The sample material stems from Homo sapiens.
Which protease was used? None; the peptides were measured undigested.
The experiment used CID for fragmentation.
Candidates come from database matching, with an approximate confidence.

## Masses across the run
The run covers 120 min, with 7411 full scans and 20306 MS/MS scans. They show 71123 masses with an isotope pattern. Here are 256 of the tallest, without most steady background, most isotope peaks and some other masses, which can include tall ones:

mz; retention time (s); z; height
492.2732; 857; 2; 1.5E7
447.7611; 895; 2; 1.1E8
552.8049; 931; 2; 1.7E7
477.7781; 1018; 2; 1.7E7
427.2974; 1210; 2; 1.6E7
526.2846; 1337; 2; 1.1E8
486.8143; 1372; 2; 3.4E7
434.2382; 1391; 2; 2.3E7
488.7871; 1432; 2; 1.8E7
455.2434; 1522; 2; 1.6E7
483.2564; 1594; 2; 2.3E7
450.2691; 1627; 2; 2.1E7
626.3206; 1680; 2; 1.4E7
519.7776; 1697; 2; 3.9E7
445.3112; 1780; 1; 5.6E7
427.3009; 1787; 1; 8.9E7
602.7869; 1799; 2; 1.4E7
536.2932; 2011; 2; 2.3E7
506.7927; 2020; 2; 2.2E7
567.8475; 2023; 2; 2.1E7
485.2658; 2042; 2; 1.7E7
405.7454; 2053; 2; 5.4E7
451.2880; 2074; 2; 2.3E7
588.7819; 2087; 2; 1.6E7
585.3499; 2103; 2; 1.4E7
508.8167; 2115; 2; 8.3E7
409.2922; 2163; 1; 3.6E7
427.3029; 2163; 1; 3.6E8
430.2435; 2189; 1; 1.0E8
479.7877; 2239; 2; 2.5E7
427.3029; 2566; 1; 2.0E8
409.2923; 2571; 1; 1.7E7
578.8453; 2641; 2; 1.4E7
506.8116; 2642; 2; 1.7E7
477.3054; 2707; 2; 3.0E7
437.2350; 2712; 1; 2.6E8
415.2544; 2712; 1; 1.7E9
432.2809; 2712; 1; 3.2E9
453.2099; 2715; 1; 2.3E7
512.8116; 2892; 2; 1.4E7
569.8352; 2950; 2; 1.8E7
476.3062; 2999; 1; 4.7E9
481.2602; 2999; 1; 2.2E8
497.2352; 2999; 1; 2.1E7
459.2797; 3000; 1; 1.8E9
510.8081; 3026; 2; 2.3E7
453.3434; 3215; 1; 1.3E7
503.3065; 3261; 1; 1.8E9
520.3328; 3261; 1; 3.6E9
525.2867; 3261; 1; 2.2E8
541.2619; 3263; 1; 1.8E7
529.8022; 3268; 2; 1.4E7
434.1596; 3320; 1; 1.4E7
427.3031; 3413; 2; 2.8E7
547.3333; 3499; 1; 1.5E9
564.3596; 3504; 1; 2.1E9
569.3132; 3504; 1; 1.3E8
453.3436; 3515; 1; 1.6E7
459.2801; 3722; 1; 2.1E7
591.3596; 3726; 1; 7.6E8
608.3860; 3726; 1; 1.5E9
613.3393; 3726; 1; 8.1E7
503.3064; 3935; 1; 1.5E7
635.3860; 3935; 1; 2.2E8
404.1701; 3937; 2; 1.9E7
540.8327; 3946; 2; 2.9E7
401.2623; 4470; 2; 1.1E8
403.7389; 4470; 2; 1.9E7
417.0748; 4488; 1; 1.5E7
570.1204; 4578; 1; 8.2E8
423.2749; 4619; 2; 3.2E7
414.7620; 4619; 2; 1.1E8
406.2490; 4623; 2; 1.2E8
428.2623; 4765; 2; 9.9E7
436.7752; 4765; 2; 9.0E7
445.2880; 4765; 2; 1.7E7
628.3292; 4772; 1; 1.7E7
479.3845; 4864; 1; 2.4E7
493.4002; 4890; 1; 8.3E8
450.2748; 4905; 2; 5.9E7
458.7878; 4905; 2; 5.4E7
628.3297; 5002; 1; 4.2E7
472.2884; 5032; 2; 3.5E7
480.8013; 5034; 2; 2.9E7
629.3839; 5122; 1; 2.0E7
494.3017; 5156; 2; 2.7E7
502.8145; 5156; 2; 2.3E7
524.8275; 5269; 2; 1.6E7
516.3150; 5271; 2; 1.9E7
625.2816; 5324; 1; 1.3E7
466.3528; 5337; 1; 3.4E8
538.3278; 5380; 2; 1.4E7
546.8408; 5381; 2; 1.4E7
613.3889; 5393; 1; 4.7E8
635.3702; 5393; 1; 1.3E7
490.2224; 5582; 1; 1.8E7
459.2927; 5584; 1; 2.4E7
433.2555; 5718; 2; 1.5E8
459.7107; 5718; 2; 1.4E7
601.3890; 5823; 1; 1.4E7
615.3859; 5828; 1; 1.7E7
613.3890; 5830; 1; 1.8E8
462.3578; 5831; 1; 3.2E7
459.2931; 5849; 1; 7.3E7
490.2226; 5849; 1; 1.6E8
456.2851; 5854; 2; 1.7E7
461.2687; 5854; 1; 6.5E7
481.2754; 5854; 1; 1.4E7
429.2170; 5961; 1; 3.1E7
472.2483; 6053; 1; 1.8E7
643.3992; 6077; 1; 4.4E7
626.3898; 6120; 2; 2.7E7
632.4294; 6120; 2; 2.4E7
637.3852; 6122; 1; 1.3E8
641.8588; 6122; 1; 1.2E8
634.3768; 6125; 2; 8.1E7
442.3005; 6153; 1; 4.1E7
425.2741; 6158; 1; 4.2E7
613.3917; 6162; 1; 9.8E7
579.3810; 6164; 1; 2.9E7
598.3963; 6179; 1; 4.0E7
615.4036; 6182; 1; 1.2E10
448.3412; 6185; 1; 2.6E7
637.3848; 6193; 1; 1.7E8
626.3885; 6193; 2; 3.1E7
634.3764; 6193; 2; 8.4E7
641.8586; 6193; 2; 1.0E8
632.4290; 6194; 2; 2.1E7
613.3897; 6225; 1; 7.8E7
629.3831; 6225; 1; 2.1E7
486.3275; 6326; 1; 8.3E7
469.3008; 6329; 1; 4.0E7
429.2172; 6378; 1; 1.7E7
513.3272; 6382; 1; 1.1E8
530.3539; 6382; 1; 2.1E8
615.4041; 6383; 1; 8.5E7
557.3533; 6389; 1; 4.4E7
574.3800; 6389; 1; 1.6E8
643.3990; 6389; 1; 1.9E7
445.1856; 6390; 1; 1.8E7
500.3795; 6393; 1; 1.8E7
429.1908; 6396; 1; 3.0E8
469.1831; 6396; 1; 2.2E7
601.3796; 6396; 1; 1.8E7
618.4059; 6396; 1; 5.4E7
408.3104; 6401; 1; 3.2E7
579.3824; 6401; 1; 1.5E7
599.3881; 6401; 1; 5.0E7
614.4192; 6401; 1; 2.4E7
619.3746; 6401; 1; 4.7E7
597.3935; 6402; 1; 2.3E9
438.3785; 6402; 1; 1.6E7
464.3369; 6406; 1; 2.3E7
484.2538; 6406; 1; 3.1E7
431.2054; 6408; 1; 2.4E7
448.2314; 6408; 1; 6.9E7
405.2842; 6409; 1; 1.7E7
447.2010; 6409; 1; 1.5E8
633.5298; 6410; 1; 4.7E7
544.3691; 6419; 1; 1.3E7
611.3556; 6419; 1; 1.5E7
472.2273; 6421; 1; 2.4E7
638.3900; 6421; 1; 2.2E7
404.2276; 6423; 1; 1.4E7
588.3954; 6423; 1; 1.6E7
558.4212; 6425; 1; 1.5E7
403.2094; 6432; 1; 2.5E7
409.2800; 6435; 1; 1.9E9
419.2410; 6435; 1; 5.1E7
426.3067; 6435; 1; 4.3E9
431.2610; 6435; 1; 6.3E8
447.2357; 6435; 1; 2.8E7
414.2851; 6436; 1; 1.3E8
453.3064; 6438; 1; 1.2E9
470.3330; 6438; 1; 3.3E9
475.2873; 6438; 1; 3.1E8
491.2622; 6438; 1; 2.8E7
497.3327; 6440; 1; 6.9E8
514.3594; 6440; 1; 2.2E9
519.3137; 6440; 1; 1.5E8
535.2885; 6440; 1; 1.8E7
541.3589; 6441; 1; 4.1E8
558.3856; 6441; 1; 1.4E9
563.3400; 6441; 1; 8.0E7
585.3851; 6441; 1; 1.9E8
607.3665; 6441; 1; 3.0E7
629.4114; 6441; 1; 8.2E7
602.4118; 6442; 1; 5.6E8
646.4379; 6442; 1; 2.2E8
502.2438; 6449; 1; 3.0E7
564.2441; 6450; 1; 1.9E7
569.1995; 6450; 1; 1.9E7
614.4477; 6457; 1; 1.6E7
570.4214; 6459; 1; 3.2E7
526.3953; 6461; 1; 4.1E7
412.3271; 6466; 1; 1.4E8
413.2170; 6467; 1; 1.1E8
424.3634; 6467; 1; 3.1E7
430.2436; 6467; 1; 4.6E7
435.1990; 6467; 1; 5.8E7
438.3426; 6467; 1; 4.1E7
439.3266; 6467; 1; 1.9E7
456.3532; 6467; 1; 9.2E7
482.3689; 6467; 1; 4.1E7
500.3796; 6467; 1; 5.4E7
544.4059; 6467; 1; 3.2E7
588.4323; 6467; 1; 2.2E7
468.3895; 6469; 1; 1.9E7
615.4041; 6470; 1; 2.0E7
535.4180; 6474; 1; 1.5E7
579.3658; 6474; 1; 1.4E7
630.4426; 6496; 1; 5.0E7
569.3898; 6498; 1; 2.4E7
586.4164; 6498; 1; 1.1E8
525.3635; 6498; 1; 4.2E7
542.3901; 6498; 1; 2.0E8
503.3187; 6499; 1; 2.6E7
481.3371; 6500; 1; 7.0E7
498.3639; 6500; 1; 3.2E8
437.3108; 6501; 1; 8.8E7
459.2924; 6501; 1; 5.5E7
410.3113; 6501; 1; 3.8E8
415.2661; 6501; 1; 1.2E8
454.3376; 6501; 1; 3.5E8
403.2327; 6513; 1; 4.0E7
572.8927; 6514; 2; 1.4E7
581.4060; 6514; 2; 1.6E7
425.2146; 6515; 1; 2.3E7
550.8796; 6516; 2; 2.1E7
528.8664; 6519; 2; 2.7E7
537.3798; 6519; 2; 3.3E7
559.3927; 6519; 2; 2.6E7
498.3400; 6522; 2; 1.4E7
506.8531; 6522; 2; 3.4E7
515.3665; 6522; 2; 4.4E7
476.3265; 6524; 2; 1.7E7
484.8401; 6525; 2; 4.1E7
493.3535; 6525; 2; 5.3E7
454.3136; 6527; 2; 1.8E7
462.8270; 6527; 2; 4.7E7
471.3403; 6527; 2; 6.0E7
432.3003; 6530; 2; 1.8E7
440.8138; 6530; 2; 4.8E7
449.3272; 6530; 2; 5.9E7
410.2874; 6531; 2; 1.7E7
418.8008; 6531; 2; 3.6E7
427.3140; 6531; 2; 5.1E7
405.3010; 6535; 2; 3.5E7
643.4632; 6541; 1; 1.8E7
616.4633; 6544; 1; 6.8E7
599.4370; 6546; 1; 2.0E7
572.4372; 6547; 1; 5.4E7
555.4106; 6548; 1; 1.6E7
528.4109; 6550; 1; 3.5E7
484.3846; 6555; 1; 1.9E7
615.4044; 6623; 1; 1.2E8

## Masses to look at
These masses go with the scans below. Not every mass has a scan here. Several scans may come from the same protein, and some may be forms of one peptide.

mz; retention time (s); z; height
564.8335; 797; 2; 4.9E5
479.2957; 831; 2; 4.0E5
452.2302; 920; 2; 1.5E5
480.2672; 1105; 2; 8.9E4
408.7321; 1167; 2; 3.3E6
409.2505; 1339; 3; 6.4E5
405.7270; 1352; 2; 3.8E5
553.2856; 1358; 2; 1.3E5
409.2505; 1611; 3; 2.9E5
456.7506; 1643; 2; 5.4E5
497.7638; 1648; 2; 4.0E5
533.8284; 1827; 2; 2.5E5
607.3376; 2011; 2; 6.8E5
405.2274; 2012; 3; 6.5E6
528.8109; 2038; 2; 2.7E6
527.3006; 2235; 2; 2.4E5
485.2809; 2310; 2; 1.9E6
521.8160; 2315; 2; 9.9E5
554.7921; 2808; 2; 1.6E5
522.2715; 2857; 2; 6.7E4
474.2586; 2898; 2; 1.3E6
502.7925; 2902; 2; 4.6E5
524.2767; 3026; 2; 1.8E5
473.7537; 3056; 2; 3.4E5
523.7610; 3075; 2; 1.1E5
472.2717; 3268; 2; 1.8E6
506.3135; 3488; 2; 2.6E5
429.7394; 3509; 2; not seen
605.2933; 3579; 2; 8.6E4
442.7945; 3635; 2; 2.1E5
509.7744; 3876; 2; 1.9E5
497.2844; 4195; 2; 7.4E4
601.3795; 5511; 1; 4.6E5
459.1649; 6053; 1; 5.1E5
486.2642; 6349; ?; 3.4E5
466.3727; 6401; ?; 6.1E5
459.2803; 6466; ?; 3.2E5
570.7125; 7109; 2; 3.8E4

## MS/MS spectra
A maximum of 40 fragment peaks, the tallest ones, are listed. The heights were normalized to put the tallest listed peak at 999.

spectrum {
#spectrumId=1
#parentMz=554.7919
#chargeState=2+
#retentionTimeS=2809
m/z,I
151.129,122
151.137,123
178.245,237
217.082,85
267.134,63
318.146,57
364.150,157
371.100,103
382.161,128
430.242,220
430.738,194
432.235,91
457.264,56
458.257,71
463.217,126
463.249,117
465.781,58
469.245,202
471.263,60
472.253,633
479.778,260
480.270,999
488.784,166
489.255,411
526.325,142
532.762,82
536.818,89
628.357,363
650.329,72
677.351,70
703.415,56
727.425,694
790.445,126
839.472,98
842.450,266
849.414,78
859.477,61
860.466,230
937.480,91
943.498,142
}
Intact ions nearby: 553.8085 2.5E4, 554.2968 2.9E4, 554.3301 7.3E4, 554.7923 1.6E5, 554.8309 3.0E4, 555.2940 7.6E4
Identified fragments:
ion	m/z
y2 +TF	267.134
y3 +D	382.161
y6 +PVV	677.351
b3 +FRQ	432.235
b5 +PV	628.357
b6 +V	727.425
b7 +D	842.450
b8 +T	943.498
b8^2	472.253
y3-H2O	364.150
y4-H2O	463.217
b8-H2O^2	463.249
Peptide call: FRQPVVDTF
Estimated probability: 99%
Protein: Histone-arginine methyltransferase CARM1 (CARM1, Q86X55)

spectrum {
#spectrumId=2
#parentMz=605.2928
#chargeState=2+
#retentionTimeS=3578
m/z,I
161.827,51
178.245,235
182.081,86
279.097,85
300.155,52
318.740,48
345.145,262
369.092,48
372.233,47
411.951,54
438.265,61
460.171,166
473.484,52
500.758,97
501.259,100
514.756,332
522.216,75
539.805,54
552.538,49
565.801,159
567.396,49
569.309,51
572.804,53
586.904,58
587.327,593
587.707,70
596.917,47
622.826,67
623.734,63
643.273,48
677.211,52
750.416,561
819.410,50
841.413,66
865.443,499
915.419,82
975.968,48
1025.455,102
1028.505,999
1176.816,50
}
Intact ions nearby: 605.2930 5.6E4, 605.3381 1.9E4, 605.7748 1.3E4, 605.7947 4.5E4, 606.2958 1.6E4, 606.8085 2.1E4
Identified fragments:
ion	m/z
y1 +Y	182.081
y2 +Y	345.145
y3 +D	460.171
y8	1025.455
b3 +ALD	300.155
b7	750.416
b8 +D	865.443
b9 +Y	1028.505
b9^2	514.756
int(DY)	279.097
Peptide call: ALDSHILDYY
Estimated probability: 99%
Protein: tRNA (guanine(6)-N(2))-methyltransferase THUMP3 (THUMPD3, Q9BV44)

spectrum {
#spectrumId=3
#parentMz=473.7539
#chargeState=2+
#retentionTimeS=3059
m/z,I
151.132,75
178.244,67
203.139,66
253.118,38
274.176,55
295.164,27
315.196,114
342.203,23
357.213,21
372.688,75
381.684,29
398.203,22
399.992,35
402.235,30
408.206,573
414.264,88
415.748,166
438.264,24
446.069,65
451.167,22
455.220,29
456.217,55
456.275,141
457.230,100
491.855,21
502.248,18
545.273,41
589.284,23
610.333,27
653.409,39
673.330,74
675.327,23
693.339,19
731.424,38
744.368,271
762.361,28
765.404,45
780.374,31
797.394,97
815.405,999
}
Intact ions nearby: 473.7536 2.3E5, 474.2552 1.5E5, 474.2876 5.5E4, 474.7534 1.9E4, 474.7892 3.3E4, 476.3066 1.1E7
Identified fragments:
ion	m/z
y2 +AL	203.139
y3 +A	274.176
y4 +Q	402.235
b4	398.203
b5 +F	545.273
b6 +Q	673.330
b7 +A	744.368
b8 +A	815.405
b8-H2O	797.394
Peptide call: TPAQFQAAL
Estimated probability: 99%
Protein: DNA replication licensing factor MCM7 (MCM7, P33993)

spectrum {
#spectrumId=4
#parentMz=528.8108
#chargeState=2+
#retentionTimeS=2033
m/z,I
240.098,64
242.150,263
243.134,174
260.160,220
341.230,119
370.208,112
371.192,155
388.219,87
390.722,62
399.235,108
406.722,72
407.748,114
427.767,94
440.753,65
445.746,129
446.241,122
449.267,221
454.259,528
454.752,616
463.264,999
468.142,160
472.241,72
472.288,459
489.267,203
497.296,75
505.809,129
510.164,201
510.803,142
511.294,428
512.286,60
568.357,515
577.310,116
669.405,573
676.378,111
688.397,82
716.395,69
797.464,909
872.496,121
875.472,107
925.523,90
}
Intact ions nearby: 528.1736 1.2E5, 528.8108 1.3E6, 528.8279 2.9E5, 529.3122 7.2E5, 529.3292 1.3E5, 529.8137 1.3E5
Identified fragments:
ion	m/z
y2 +QL	260.160
y3 +Q	388.219
y4 +T	489.267
y6 +NL	716.395
y7 +R	872.496
b3 +IAR	341.230
b5 +NL	568.357
b6 +T	669.405
b7 +Q	797.464
b7^2	399.235
b8 +Q	925.523
b8^2	463.264
y2-H2O	242.150
y2-NH3	243.134
y3-H2O	370.208
y3-NH3	371.192
y4-NH3	472.241
b7-NH3^2	390.722
b8-H2O^2	454.259
b8-NH3^2	454.752
Peptide call: IARNLTQQL
Estimated probability: 99%
Protein: Perilipin-2 (PLIN2, Q99541)

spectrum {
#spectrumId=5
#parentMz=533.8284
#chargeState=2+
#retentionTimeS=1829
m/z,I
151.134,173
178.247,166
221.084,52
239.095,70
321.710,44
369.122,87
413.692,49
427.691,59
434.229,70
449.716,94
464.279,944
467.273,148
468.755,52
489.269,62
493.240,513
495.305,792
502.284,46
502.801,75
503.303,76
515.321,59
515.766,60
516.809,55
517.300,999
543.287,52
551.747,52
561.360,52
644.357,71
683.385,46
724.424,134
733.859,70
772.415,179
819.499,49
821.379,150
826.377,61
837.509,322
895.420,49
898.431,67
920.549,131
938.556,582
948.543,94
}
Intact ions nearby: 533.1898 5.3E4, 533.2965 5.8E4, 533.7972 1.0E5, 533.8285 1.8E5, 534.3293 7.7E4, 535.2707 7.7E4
Identified fragments:
ion	m/z
y5	561.360
y6 +Y	724.424
y7 +L	837.509
y8 +T	938.556
b7	819.499
b8 +T	920.549
b4-NH3	489.269
Peptide call: KTLYTLVTK
Estimated probability: 99%
Protein: Nucleolar pre-ribosomal-associated protein 1 (URB1, O60287)

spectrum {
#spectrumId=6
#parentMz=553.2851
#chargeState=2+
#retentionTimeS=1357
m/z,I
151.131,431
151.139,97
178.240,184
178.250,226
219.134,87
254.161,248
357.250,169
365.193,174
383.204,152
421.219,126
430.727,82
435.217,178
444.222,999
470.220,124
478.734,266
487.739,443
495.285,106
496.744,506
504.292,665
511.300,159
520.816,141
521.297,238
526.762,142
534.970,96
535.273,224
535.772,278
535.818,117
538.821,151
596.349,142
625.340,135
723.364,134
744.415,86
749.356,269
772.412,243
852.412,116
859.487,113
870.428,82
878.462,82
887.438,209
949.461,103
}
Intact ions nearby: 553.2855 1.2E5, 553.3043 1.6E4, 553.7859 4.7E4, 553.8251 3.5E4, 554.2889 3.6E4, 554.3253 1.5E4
Identified fragments:
ion	m/z
y2 +SL	219.134
y6	723.364
y7 +E	852.412
y8 +P	949.461
b2 +RP	254.161
b3 +E	383.204
b4 +K	511.300
b5 +N	625.340
b6 +F	772.412
b7 +D	887.438
b7^2	444.222
b8^2 +S	487.739
b3-H2O	365.193
b7-H2O^2	435.217
b8-H2O^2	478.734
a6	744.415
Peptide call: RPEKNFDSL
Estimated probability: 99%
Protein: Riboflavin kinase (RFK, Q969G6)

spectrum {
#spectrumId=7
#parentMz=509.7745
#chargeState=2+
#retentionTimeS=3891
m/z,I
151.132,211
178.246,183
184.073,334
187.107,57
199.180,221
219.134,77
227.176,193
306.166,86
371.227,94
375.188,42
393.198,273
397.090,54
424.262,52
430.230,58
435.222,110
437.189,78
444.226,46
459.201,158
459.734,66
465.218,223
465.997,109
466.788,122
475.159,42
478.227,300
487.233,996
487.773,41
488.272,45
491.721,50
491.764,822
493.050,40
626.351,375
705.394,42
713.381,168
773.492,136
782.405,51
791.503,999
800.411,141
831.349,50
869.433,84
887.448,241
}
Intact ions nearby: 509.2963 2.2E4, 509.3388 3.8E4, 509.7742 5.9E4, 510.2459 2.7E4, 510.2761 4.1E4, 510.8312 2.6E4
Identified fragments:
ion	m/z
y2 +SL	219.134
y3 +S	306.166
y4 +S	393.198
b6	626.351
b7 +S	713.381
b8 +S	800.411
b9 +S	887.448
y4-H2O	375.188
y5-H2O	488.272
b8-H2O	782.405
b9-H2O	869.433
Peptide call: SPLSQLSSSL
Estimated probability: 90%
Protein: Ubiquitin-associated protein 2 (UBAP2, Q5T6F2)

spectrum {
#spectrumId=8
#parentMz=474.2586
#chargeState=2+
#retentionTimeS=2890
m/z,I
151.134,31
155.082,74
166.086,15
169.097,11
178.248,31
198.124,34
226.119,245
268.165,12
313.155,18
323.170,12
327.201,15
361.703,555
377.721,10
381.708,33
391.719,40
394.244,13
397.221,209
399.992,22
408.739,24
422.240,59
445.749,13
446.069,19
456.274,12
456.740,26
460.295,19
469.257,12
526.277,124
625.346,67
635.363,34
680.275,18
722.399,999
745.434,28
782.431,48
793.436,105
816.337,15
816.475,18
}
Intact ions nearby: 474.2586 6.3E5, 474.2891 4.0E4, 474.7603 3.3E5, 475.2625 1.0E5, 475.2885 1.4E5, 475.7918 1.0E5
Identified fragments:
ion	m/z
y1 +F	166.086
y2 +F	313.155
y3 +R	469.257
y4 +G	526.277
y5 +V	625.346
y6 +P	722.399
y6^2	361.703
y7 +A	793.436
y7^2	397.221
y8^2 +P	445.749
b2 +GP	155.082
b3 +A	226.119
b4 +P	323.170
b5 +V	422.240
b7 +GR	635.363
b8 +F	782.431
b8^2	391.719
a3	198.124
a5	394.244
int(PA)	169.097
int(APV)	268.165
Peptide call: GPAPVGRFF
Estimated probability: 99%
Protein: Ribonuclease H2 subunit C (RNASEH2C, Q8TDP1)

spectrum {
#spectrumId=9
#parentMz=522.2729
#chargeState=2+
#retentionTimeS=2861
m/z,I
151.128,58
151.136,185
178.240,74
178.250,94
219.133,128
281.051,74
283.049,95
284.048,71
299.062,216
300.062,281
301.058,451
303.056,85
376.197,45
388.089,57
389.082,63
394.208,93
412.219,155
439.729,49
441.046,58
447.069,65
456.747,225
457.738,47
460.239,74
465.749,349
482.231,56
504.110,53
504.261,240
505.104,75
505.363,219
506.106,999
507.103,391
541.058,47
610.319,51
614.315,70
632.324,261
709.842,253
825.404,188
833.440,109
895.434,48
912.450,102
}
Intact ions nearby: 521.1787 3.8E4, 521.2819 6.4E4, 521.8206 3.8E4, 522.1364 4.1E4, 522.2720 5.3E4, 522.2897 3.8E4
Identified fragments:
ion	m/z
y2 +SL	219.133
y6	632.324
b4	412.219
b6 +PT	610.319
b8 +SQ	825.404
b9 +S	912.450
y6-H2O	614.315
b4-H2O	394.208
Peptide call: NPSLPTSQSL
Estimated probability: 85%
Protein: Histone-lysine N-methyltransferase 2A (KMT2A, Q03164)

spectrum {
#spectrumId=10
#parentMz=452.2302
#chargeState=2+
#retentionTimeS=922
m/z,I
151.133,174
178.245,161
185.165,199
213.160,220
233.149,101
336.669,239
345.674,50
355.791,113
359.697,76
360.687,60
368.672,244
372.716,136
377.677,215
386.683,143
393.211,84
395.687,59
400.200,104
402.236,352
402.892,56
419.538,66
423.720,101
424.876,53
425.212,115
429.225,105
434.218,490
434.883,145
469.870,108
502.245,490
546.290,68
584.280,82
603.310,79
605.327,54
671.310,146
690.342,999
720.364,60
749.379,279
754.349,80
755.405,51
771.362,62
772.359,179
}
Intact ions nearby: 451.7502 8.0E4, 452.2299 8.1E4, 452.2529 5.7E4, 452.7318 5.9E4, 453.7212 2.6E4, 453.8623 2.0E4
Identified fragments:
ion	m/z
y2 +TL	233.149
y5 +RES	605.327
y7 +GS	749.379
y8^2 +P	423.720
b6	584.280
b7 +S	671.310
b8 +T	772.359
b8^2	386.683
b8-H2O	754.349
b8-H2O^2	377.677
Peptide call: GPGSRESTL
Estimated probability: 99%
Protein: Phospholipid phosphatase-related protein type 3 (PLPPR3, Q6T4P5)

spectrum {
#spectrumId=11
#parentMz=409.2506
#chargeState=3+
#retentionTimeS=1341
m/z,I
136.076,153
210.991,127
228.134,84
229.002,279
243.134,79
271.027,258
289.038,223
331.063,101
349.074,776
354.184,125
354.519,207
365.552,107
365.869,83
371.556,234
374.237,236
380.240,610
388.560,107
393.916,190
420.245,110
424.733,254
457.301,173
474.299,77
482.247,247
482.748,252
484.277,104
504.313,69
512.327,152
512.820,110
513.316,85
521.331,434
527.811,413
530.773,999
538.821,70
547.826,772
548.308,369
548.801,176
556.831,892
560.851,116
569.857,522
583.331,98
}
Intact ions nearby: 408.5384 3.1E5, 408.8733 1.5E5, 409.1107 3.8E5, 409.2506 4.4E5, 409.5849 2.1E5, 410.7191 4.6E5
Identified fragments:
ion	m/z
y7^2	457.301
y8^2 +Q	521.331
y9^2 +P	569.857
y9^3	380.240
b9^2	547.826
y2-H2O	243.134
y8-H2O^2	512.327
y8-NH3^2	512.820
y9-H2O^2	560.851
b8-H2O^2	474.299
b9-H2O^2	538.821
Peptide call: SPQVRRKLEL
Estimated probability: 90%
Protein: HAUS augmin-like complex subunit 5 (HAUS5, O94927)

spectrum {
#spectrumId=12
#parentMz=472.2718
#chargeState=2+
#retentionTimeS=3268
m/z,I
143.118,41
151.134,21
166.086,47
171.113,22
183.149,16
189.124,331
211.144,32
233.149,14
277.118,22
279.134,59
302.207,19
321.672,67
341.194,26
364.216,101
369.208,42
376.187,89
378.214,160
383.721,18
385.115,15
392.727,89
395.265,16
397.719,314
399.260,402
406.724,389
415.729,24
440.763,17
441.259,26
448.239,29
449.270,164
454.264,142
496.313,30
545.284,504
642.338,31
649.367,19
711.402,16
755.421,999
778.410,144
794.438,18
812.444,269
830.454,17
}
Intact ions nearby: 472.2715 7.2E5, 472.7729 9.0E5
Identified fragments:
ion	m/z
y2 +GL	189.124
y3 +L	302.207
y4 +P	399.260
b3 +SPR	341.194
b5 +GF	545.284
b6 +P	642.338
b6^2	321.672
b7 +L	755.421
b7^2	378.214
b8 +G	812.444
b8^2	406.724
y2-H2O	171.113
b7-H2O^2	369.208
b8-H2O	794.438
b8-H2O^2	397.719
int(PL-CO)	183.149
int(PL)	211.144
Peptide call: SPRGFPLGL
Estimated probability: 99%
Protein: SLAIN motif-containing protein 2 (SLAIN2, Q9P270)

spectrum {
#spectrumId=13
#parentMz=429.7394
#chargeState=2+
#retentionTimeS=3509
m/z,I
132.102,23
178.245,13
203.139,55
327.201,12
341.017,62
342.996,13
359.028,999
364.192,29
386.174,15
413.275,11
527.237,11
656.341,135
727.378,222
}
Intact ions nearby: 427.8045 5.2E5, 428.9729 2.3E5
Identified fragments:
ion	m/z
y1 +L	132.102
y2 +A	203.139
y4 +PI	413.275
b7	656.341
b8 +A	727.378
Peptide call: APYGGPIAL
Estimated probability: 90%
Protein: Vacuolar protein sorting-associated protein 16 homolog (VPS16, Q9H269)

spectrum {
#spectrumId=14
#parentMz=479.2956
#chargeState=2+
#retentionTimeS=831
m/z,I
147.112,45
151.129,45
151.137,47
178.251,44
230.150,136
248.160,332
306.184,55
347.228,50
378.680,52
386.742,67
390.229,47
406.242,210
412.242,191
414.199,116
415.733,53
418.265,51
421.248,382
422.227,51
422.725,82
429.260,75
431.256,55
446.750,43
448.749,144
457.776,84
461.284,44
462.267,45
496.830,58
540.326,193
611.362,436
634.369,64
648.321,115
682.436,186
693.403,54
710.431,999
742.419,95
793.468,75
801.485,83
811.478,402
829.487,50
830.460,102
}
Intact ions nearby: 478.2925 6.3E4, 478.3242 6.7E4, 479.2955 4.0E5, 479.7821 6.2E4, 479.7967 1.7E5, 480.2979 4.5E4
Identified fragments:
ion	m/z
y1 +K	147.112
y2 +T	248.160
y3 +V	347.228
y4 +A	418.265
y8	801.485
b5	540.326
b6 +A	611.362
b6^2	306.184
b7 +V	710.431
b8 +T	811.478
b8^2	406.242
y2-H2O	230.150
b7-NH3	693.403
b8-H2O	793.468
a7	682.436
Peptide call: RIAAQAVTK
Estimated probability: 99%
Protein: GTPase IMAP family member 7 (GIMAP7, Q8NHV1)

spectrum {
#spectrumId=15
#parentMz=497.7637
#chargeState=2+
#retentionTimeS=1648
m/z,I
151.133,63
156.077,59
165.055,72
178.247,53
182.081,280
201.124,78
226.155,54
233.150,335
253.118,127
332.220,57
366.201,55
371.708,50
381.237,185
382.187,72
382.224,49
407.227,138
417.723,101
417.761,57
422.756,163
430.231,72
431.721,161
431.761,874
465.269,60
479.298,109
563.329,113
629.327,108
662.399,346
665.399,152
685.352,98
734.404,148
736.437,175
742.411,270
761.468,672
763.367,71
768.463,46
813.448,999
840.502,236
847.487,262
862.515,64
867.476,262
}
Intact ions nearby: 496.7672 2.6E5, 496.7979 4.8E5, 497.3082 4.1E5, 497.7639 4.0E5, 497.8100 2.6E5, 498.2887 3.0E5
Identified fragments:
ion	m/z
y1 +Y	182.081
y2 +A	253.118
y3 +L	366.201
b4	430.231
b6 +AQ	629.327
b7 +L	742.411
b7^2	371.708
b8 +A	813.448
b8^2	407.227
Peptide call: KTAEAQLAY
Estimated probability: 99%
Protein: Flotillin-2 (FLOT2, Q14254)
Likely also present: KPTHVVVTL/2 at m/z 497.31, with b2 226.155, y2 233.150, y3 332.220, b5 563.329, b6 662.399, b7 761.468, y7 768.463, b8 862.515

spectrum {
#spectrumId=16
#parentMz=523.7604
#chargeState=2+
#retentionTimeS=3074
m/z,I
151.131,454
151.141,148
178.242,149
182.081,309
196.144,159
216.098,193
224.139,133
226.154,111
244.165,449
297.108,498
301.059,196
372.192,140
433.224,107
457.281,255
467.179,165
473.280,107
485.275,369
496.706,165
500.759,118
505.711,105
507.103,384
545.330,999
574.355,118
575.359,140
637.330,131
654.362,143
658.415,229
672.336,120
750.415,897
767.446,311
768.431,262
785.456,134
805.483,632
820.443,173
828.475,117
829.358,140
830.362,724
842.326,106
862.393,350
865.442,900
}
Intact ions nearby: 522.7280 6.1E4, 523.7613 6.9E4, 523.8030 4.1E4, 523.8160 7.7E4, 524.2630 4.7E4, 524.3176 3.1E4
Relative to scan 2, this peptide measures about 163.06 Da lighter. Recurring here: that scan's b7, b8 and y1. Shifted by that mass, divided by the ion's charge: scan 2's b9^2 to 433.224 (b8^2 here), y3 to 297.108 (y2 here), y8 to 862.393 (y7 here).
Identified fragments:
ion	m/z
y1 +Y	182.081
y2 +D	297.108
y7	862.393
b6	637.330
b7 +L	750.415
b8 +D	865.442
b8^2	433.224
Peptide call: ALDSHILDY
Estimated probability: 95%
Protein: tRNA (guanine(6)-N(2))-methyltransferase THUMP3 (THUMPD3, Q9BV44)

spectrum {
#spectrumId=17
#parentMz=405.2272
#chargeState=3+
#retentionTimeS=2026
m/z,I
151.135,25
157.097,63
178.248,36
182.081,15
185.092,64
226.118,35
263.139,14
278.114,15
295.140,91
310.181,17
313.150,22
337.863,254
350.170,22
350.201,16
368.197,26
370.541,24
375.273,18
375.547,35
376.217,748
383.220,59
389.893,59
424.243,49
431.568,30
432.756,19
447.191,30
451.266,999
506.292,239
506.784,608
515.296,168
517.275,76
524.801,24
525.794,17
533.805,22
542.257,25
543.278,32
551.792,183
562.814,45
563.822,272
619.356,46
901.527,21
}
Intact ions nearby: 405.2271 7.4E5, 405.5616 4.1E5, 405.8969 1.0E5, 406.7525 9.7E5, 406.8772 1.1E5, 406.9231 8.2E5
Identified fragments:
ion	m/z
y2 +PF	263.139
y3 +S	350.170
y5 +LR	619.356
y5^2	310.181
y8 +PGK	901.527
y8^2	451.266
y9^2 +Q	515.296
y10^2 +P	563.822
y10^3	376.217
b2 +SP	185.092
b3 +Q	313.150
b8^2	432.756
b10^2 +SP	524.801
y9-H2O^2	506.292
y9-NH3^2	506.784
b3-H2O	295.140
b8-NH3^2	424.243
a2	157.097
int(PQ)	226.118
Peptide call: SPQPGKLRSPF
Estimated probability: 99%
Protein: Drebrin-like protein (DBNL, Q9UJU6)

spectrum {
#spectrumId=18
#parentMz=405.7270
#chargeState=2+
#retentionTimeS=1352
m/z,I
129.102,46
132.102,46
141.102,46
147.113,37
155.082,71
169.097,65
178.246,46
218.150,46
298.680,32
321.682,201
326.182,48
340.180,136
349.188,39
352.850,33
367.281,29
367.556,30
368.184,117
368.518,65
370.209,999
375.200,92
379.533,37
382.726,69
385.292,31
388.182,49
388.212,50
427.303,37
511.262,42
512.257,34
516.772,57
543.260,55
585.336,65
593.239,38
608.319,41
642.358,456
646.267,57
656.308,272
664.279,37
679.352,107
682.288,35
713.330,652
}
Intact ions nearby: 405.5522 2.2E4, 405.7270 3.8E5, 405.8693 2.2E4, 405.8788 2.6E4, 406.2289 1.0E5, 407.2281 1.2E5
Identified fragments:
ion	m/z
y1 +L	132.102
y5	585.336
y6 +G	642.358
y6^2	321.682
y7^2 +P	370.209
b2 +AP	169.097
b6	608.319
b7 +A	679.352
b7^2	340.180
a2	141.102
Peptide call: APGPREAL
Estimated probability: 99%
Protein: Zinc finger and SCAN domain-containing protein 16 (ZSCAN16, Q9H4T2) (or a close relative)
Likely also present: PGGSYMAK/2 at m/z 405.69, with y1 147.113, b2 155.082, y2 218.150, y3 349.188, y4 512.257, b6 593.239, y6 656.308, b7 664.279, y7 713.330

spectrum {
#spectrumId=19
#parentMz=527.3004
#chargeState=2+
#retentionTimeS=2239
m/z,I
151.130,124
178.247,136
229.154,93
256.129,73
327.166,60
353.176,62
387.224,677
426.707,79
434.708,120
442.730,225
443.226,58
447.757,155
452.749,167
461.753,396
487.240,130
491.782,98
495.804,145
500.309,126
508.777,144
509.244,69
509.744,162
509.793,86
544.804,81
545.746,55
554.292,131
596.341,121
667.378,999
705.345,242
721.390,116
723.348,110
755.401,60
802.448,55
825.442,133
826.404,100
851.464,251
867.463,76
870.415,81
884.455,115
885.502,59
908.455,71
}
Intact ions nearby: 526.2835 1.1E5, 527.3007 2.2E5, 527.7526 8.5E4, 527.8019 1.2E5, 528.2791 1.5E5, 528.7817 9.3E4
Identified fragments:
ion	m/z
y4	387.224
y5 +L	500.309
y8 +KQE	885.502
y9^2 +P	491.782
b5	554.292
b6 +L	667.378
b8 +PS	851.464
b9^2 +A	461.753
b9-H2O^2	452.749
int(PSA)	256.129
int(PKQEL)	596.341
Peptide call: APKQELPSAL
Estimated probability: 99%
Protein: Zinc finger protein 24 (ZNF24, P17028)

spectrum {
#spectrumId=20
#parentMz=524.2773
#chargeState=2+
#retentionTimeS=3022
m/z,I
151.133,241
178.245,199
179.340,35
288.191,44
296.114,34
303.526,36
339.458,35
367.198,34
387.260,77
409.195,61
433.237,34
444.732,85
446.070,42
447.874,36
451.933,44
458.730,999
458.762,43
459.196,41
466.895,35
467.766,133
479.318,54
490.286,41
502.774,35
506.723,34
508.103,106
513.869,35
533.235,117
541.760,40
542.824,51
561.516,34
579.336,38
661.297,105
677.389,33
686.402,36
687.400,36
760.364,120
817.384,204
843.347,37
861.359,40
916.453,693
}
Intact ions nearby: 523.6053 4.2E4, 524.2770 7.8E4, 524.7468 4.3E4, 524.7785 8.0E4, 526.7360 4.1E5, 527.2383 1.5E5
Identified fragments:
ion	m/z
y3 +GVL	288.191
y4 +V	387.260
b5	533.235
b6 +Q	661.297
b7 +V	760.364
b8 +G	817.384
b9 +V	916.453
Peptide call: SPYGQQVGVL
Estimated probability: 99%
Protein: Protein polybromo-1 (PBRM1, Q86U86)

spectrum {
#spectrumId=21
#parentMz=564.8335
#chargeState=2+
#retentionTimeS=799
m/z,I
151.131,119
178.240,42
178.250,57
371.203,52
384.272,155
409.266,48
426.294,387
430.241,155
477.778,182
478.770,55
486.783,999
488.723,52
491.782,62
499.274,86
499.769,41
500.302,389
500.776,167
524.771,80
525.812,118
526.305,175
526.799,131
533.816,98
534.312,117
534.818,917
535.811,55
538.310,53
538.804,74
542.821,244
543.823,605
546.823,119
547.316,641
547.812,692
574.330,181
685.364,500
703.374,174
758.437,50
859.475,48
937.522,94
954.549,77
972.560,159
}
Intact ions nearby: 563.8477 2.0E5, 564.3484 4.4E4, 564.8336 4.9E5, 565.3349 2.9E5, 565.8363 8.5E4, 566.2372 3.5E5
Identified fragments:
ion	m/z
y5	574.330
y6 +E	703.374
y7 +R	859.475
y7^2	430.241
y8 +L	972.560
y8^2	486.783
b3 +RLR	426.294
b8	954.549
b8^2	477.778
y6-H2O	685.364
b3-NH3	409.266
b4-NH3	538.310
b8-NH3	937.522
Peptide call: RLREGQTLR
Estimated probability: 95%
Protein: HCLS1-associated protein X-1 (HAX1, O00165)

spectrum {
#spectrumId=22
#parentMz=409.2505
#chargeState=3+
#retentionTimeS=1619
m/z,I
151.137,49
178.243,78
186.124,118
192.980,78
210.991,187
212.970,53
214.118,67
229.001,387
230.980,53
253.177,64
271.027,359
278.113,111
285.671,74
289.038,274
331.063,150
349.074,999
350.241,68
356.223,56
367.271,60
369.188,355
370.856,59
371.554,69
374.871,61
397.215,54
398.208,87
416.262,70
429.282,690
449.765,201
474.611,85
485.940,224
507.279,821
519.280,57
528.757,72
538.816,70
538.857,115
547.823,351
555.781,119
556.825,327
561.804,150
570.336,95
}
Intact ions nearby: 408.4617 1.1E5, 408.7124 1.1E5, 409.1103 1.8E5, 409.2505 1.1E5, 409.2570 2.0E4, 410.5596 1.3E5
Identified fragments:
ion	m/z
y7^2	429.282
b3 +RPD	369.188
b9^2	547.823
b9-H2O^2	538.816
Peptide call: RPDLKRQSLL
Estimated probability: 60%
Protein: Zinc finger and BTB domain-containing protein 6 (ZBTB6, Q15916), if the peptide is right

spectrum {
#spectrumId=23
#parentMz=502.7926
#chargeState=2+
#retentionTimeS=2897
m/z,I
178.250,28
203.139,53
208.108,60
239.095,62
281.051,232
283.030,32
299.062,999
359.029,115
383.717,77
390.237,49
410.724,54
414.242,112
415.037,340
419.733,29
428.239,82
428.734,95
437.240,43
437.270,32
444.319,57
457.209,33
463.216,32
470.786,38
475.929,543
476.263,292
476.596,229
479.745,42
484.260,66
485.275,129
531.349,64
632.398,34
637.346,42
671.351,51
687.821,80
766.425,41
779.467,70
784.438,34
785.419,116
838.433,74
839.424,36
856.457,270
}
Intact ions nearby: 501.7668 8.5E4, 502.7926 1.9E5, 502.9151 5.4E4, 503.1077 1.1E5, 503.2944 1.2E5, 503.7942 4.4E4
Identified fragments:
ion	m/z
y2 +AL	203.139
y4 +KL	444.319
y5 +S	531.349
y6 +T	632.398
y7 +F	779.467
y7^2	390.237
b2-H2O	208.108
b4-NH3	457.209
b6-H2O	671.351
b7-H2O	784.438
b7-NH3	785.419
b8-NH3	856.457
b8-H2O^2	428.239
b8-NH3^2	428.734
Peptide call: QPFTSKLAL
Estimated probability: 99%
Protein: ER degradation-enhancing alpha-mannosidase-like protein 2 (EDEM2, Q9BV94)

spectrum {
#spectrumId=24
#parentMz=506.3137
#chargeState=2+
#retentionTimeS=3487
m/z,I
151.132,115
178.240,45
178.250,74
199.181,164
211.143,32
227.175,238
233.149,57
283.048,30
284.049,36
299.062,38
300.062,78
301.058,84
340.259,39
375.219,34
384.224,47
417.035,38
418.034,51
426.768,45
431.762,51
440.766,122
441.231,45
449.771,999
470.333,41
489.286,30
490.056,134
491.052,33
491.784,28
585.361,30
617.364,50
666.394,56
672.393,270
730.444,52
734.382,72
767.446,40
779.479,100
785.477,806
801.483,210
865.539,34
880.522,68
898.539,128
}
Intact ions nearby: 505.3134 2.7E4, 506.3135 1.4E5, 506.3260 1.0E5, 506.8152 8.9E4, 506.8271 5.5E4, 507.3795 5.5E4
Identified fragments:
ion	m/z
y2 +TL	233.149
y5 +RDI	617.364
y6 +I	730.444
y7 +A	801.483
y8 +P	898.539
y8^2	449.771
b2 +IP	211.143
b6	666.394
b7 +I	779.479
b8 +T	880.522
b8^2	440.766
b8-H2O^2	431.762
Peptide call: IPAIRDITL
Estimated probability: 99%
Protein: Probable E3 ubiquitin-protein ligase HECTD4 (HECTD4, Q9Y4D8)

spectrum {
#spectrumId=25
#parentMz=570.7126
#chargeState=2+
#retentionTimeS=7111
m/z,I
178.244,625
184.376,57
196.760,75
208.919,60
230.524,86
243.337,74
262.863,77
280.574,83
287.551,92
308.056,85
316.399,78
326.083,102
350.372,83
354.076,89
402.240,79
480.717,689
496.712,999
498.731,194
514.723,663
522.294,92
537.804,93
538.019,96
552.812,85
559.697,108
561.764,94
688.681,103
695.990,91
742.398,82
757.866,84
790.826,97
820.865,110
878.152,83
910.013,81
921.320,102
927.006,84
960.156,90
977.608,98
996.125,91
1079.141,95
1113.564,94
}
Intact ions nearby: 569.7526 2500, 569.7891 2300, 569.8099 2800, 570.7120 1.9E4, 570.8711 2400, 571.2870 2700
Identified fragments: no ion series assigned
Peptide call: no reliable match

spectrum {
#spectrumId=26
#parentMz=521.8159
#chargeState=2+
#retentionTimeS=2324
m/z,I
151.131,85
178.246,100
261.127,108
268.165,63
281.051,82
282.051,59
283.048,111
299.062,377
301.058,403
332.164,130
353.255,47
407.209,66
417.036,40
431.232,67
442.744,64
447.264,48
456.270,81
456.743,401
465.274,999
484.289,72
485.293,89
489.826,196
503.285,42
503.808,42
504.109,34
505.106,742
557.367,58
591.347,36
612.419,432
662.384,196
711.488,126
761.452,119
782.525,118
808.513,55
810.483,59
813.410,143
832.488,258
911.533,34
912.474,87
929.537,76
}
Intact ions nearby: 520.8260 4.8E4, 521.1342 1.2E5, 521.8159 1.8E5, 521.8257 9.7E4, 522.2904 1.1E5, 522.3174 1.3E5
Identified fragments:
ion	m/z
y5	591.347
y6 +A	662.384
y7 +V	761.452
y8 +A	832.488
y9 +P	929.537
y9^2	465.274
b8	810.483
b9 +T	911.533
b9^2	456.270
b9-H2O^2	447.264
int(PAV)	268.165
Peptide call: IPAVARTTTL
Estimated probability: 99%
Protein: Probable phospholipid-transporting ATPase IM (ATP8B4, Q8TF62)

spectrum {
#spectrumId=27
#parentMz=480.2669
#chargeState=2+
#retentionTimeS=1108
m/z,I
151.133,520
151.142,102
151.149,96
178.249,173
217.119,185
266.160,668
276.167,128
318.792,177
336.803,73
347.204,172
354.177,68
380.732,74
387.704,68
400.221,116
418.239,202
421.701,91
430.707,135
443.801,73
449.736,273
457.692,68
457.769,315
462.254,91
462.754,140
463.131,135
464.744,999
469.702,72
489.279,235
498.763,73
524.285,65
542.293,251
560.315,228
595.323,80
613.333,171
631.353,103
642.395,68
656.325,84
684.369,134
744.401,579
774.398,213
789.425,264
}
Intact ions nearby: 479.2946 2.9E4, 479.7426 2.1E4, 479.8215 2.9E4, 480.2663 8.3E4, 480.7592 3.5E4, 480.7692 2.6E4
Identified fragments:
ion	m/z
y2 +TR	276.167
y3 +A	347.204
y4 +A	418.239
y5 +A	489.279
y6 +A	560.315
y7 +A	631.353
y9 +SA	789.425
b5	400.221
b7 +AA	542.293
b8 +A	613.333
b9 +A	684.369
b7-H2O	524.285
b8-H2O	595.323
Peptide call: AVSAAAAAATR
Estimated probability: 99%
Protein: Carnosine N-methyltransferase (CARNMT1, Q8N4J0)

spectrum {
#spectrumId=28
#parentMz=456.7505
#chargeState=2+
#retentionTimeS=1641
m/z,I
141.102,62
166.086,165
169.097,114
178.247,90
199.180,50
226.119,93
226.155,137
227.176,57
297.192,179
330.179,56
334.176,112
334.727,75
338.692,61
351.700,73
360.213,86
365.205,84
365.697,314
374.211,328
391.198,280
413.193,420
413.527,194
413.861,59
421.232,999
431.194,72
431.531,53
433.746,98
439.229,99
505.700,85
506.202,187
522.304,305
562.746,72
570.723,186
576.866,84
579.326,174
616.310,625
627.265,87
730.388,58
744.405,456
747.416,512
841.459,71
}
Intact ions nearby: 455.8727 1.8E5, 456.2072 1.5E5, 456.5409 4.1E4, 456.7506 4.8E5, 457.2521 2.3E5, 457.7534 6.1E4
Identified fragments:
ion	m/z
y1 +F	166.086
y3 +PA	334.176
y4 +G	391.198
y6 +PQ	616.310
y7 +K	744.405
y8 +P	841.459
y8^2	421.232
b2 +AP	169.097
b3 +K	297.192
b5 +PQ	522.304
b6 +G	579.326
b7^2 +P	338.692
b8 +A	747.416
b8^2	374.211
b7-NH3^2	330.179
b8-NH3	730.388
b8-H2O^2	365.205
b8-NH3^2	365.697
a2	141.102
int(PQ)	226.119
int(PK)	226.155
Peptide call: APKPQGPAF
Estimated probability: 99%
Protein: Docking protein 1 (DOK1, Q99704)

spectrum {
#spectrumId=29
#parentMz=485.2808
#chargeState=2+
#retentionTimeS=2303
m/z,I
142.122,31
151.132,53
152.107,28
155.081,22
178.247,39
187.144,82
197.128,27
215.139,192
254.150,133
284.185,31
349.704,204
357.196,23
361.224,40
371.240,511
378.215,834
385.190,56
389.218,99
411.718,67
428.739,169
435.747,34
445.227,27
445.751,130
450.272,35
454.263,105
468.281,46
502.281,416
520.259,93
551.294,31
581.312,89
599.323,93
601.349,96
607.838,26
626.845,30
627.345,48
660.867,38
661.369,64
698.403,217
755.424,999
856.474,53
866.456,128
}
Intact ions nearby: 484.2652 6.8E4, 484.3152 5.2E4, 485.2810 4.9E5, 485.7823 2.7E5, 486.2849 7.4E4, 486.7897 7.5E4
Identified fragments:
ion	m/z
y3 +PVR	371.240
y4 +M	502.281
y5 +V	601.349
y6 +P	698.403
y6^2	349.704
y7 +G	755.424
y7^2	378.215
y8 +T	856.474
y8^2	428.739
b2 +LT	215.139
b5 +GPV	468.281
b6 +M	599.323
b2-H2O	197.128
b3-H2O	254.150
b5-H2O	450.272
b6-H2O	581.312
a2	187.144
int(GP)	155.081
int(GPVM)	385.190
Peptide call: LTGPVMPVR
Estimated probability: 99%
Protein: Large ribosomal subunit protein eL13 (RPL13, P26373)

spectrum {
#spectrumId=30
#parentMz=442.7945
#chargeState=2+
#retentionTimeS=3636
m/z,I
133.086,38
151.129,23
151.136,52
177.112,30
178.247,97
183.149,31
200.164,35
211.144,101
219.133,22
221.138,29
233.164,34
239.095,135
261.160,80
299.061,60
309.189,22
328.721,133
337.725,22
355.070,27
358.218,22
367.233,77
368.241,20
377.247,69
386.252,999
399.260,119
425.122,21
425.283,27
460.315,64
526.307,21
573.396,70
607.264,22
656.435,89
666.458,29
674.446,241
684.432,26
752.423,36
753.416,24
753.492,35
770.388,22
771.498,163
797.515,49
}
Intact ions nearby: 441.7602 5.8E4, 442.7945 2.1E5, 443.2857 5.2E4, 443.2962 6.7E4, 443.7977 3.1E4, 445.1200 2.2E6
Identified fragments:
ion	m/z
y2 +SL	219.133
y4 +KI	460.315
y5 +L	573.396
y6 +T	674.446
y6^2	337.725
y7 +P	771.498
y7^2	386.252
b2 +IP	211.144
b4 +TL	425.283
b6 +KI	666.458
b7 +S	753.492
b7^2	377.247
y6-H2O	656.435
y6-H2O^2	328.721
b7-H2O^2	368.241
a2	183.149
Peptide call: IPTLKISL
Estimated probability: 99%
Protein: Pre-mRNA-processing-splicing factor 8 (PRPF8, Q6P2Q9)

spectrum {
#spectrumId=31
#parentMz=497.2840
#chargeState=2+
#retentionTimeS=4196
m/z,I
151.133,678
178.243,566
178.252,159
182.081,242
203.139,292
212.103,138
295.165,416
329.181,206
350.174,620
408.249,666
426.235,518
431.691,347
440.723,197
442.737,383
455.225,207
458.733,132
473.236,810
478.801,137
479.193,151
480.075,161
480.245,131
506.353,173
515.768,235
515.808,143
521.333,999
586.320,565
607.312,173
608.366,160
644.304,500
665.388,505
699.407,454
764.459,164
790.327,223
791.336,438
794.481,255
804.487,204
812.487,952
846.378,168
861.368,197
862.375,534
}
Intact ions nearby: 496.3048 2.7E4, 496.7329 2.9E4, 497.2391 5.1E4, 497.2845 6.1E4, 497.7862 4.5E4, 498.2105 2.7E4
Identified fragments:
ion	m/z
y1 +Y	182.081
y2 +L	295.165
y3 +L	408.249
y4 +I	521.333
y5 +S	608.366
y6 +G	665.388
y7 +V	764.459
b4	329.181
b6 +GS	473.236
b7 +I	586.320
b8 +L	699.407
b9 +L	812.487
b3-H2O	212.103
b6-H2O	455.225
b9-H2O	794.481
Peptide call: GTAVGSILLY
Estimated probability: 99%
Protein: WD repeat-containing protein 43 (WDR43, Q15061)

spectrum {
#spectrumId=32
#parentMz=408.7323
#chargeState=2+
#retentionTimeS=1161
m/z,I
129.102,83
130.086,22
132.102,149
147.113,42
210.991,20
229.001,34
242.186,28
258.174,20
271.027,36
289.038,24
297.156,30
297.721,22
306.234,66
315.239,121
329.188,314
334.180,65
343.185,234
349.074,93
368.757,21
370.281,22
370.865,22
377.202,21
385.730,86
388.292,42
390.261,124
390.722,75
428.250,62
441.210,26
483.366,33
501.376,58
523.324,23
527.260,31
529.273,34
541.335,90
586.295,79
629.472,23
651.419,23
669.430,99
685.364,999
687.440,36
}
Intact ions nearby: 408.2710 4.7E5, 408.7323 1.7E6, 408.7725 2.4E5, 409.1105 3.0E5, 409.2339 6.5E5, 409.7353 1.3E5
Identified fragments:
ion	m/z
y1 +L	132.102
b5	529.273
b6 +G	586.295
b7 +V	685.364
b7^2	343.185
y5-H2O	428.250
b7-H2O^2	334.180
Peptide call: VRDASGVL
Estimated probability: 35%
Alternative assignments: SPRTSGVL (confidence 15%); SPTRSGVL (confidence 5%)
The fragments do not clearly separate these candidates.

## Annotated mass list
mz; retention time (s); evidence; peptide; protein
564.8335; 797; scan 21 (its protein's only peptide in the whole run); RLREGQTLR; HAX1 (rests on one peptide)
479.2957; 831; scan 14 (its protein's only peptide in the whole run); RIAAQAVTK; GIMAP7 (rests on one peptide)
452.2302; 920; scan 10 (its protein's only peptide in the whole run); GPGSRESTL; PLPPR3 (rests on one peptide)
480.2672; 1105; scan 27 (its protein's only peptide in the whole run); AVSAAAAAATR; CARNMT1 (rests on one peptide)
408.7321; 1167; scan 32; VRDASGVL (only a guess); -
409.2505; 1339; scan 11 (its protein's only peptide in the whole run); SPQVRRKLEL; HAUS5 (rests on one peptide)
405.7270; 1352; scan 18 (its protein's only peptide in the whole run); APGPREAL; ZSCAN16 (or a close relative) (rests on one peptide)
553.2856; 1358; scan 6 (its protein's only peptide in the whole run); RPEKNFDSL; RFK (rests on one peptide)
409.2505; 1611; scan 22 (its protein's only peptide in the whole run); RPDLKRQSLL (uncertain); ZBTB6, if the peptide is right (rests on one peptide)
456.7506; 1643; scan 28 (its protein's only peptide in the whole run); APKPQGPAF; DOK1 (rests on one peptide)
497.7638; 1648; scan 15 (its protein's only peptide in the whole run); KTAEAQLAY; FLOT2 (rests on one peptide)
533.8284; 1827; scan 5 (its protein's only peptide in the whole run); KTLYTLVTK; URB1 (rests on one peptide)
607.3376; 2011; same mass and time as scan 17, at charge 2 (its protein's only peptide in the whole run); SPQPGKLRSPF; DBNL (rests on one peptide)
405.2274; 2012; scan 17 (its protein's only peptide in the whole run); SPQPGKLRSPF; DBNL (rests on one peptide)
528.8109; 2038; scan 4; IARNLTQQL; PLIN2
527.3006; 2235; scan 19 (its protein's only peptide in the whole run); APKQELPSAL; ZNF24 (rests on one peptide)
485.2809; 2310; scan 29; LTGPVMPVR; RPL13
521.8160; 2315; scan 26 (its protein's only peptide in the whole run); IPAVARTTTL; ATP8B4 (rests on one peptide)
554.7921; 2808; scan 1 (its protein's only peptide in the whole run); FRQPVVDTF; CARM1 (rests on one peptide)
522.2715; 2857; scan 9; NPSLPTSQSL; KMT2A
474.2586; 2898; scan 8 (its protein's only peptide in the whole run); GPAPVGRFF; RNASEH2C (rests on one peptide)
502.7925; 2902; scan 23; QPFTSKLAL; EDEM2
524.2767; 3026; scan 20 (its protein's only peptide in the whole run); SPYGQQVGVL; PBRM1 (rests on one peptide)
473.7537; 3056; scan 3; TPAQFQAAL; MCM7
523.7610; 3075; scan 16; ALDSHILDY; THUMPD3
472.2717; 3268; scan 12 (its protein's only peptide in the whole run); SPRGFPLGL; SLAIN2 (rests on one peptide)
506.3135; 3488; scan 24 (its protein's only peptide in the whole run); IPAIRDITL; HECTD4 (rests on one peptide)
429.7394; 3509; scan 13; APYGGPIAL; VPS16
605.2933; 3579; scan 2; ALDSHILDYY; THUMPD3
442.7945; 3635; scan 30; IPTLKISL; PRPF8
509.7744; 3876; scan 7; SPLSQLSSSL; UBAP2
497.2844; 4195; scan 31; GTAVGSILLY; WDR43
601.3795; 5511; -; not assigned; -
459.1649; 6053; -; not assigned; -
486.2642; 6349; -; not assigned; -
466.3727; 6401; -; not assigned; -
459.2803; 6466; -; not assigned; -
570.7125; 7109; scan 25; not assigned; -

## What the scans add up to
- Scans 2 and 16: 2 peptides of tRNA (guanine(6)-N(2))-methyltransferase THUMP3 (THUMPD3, Q9BV44). These scans cover residues 179-188 of its 507 residues.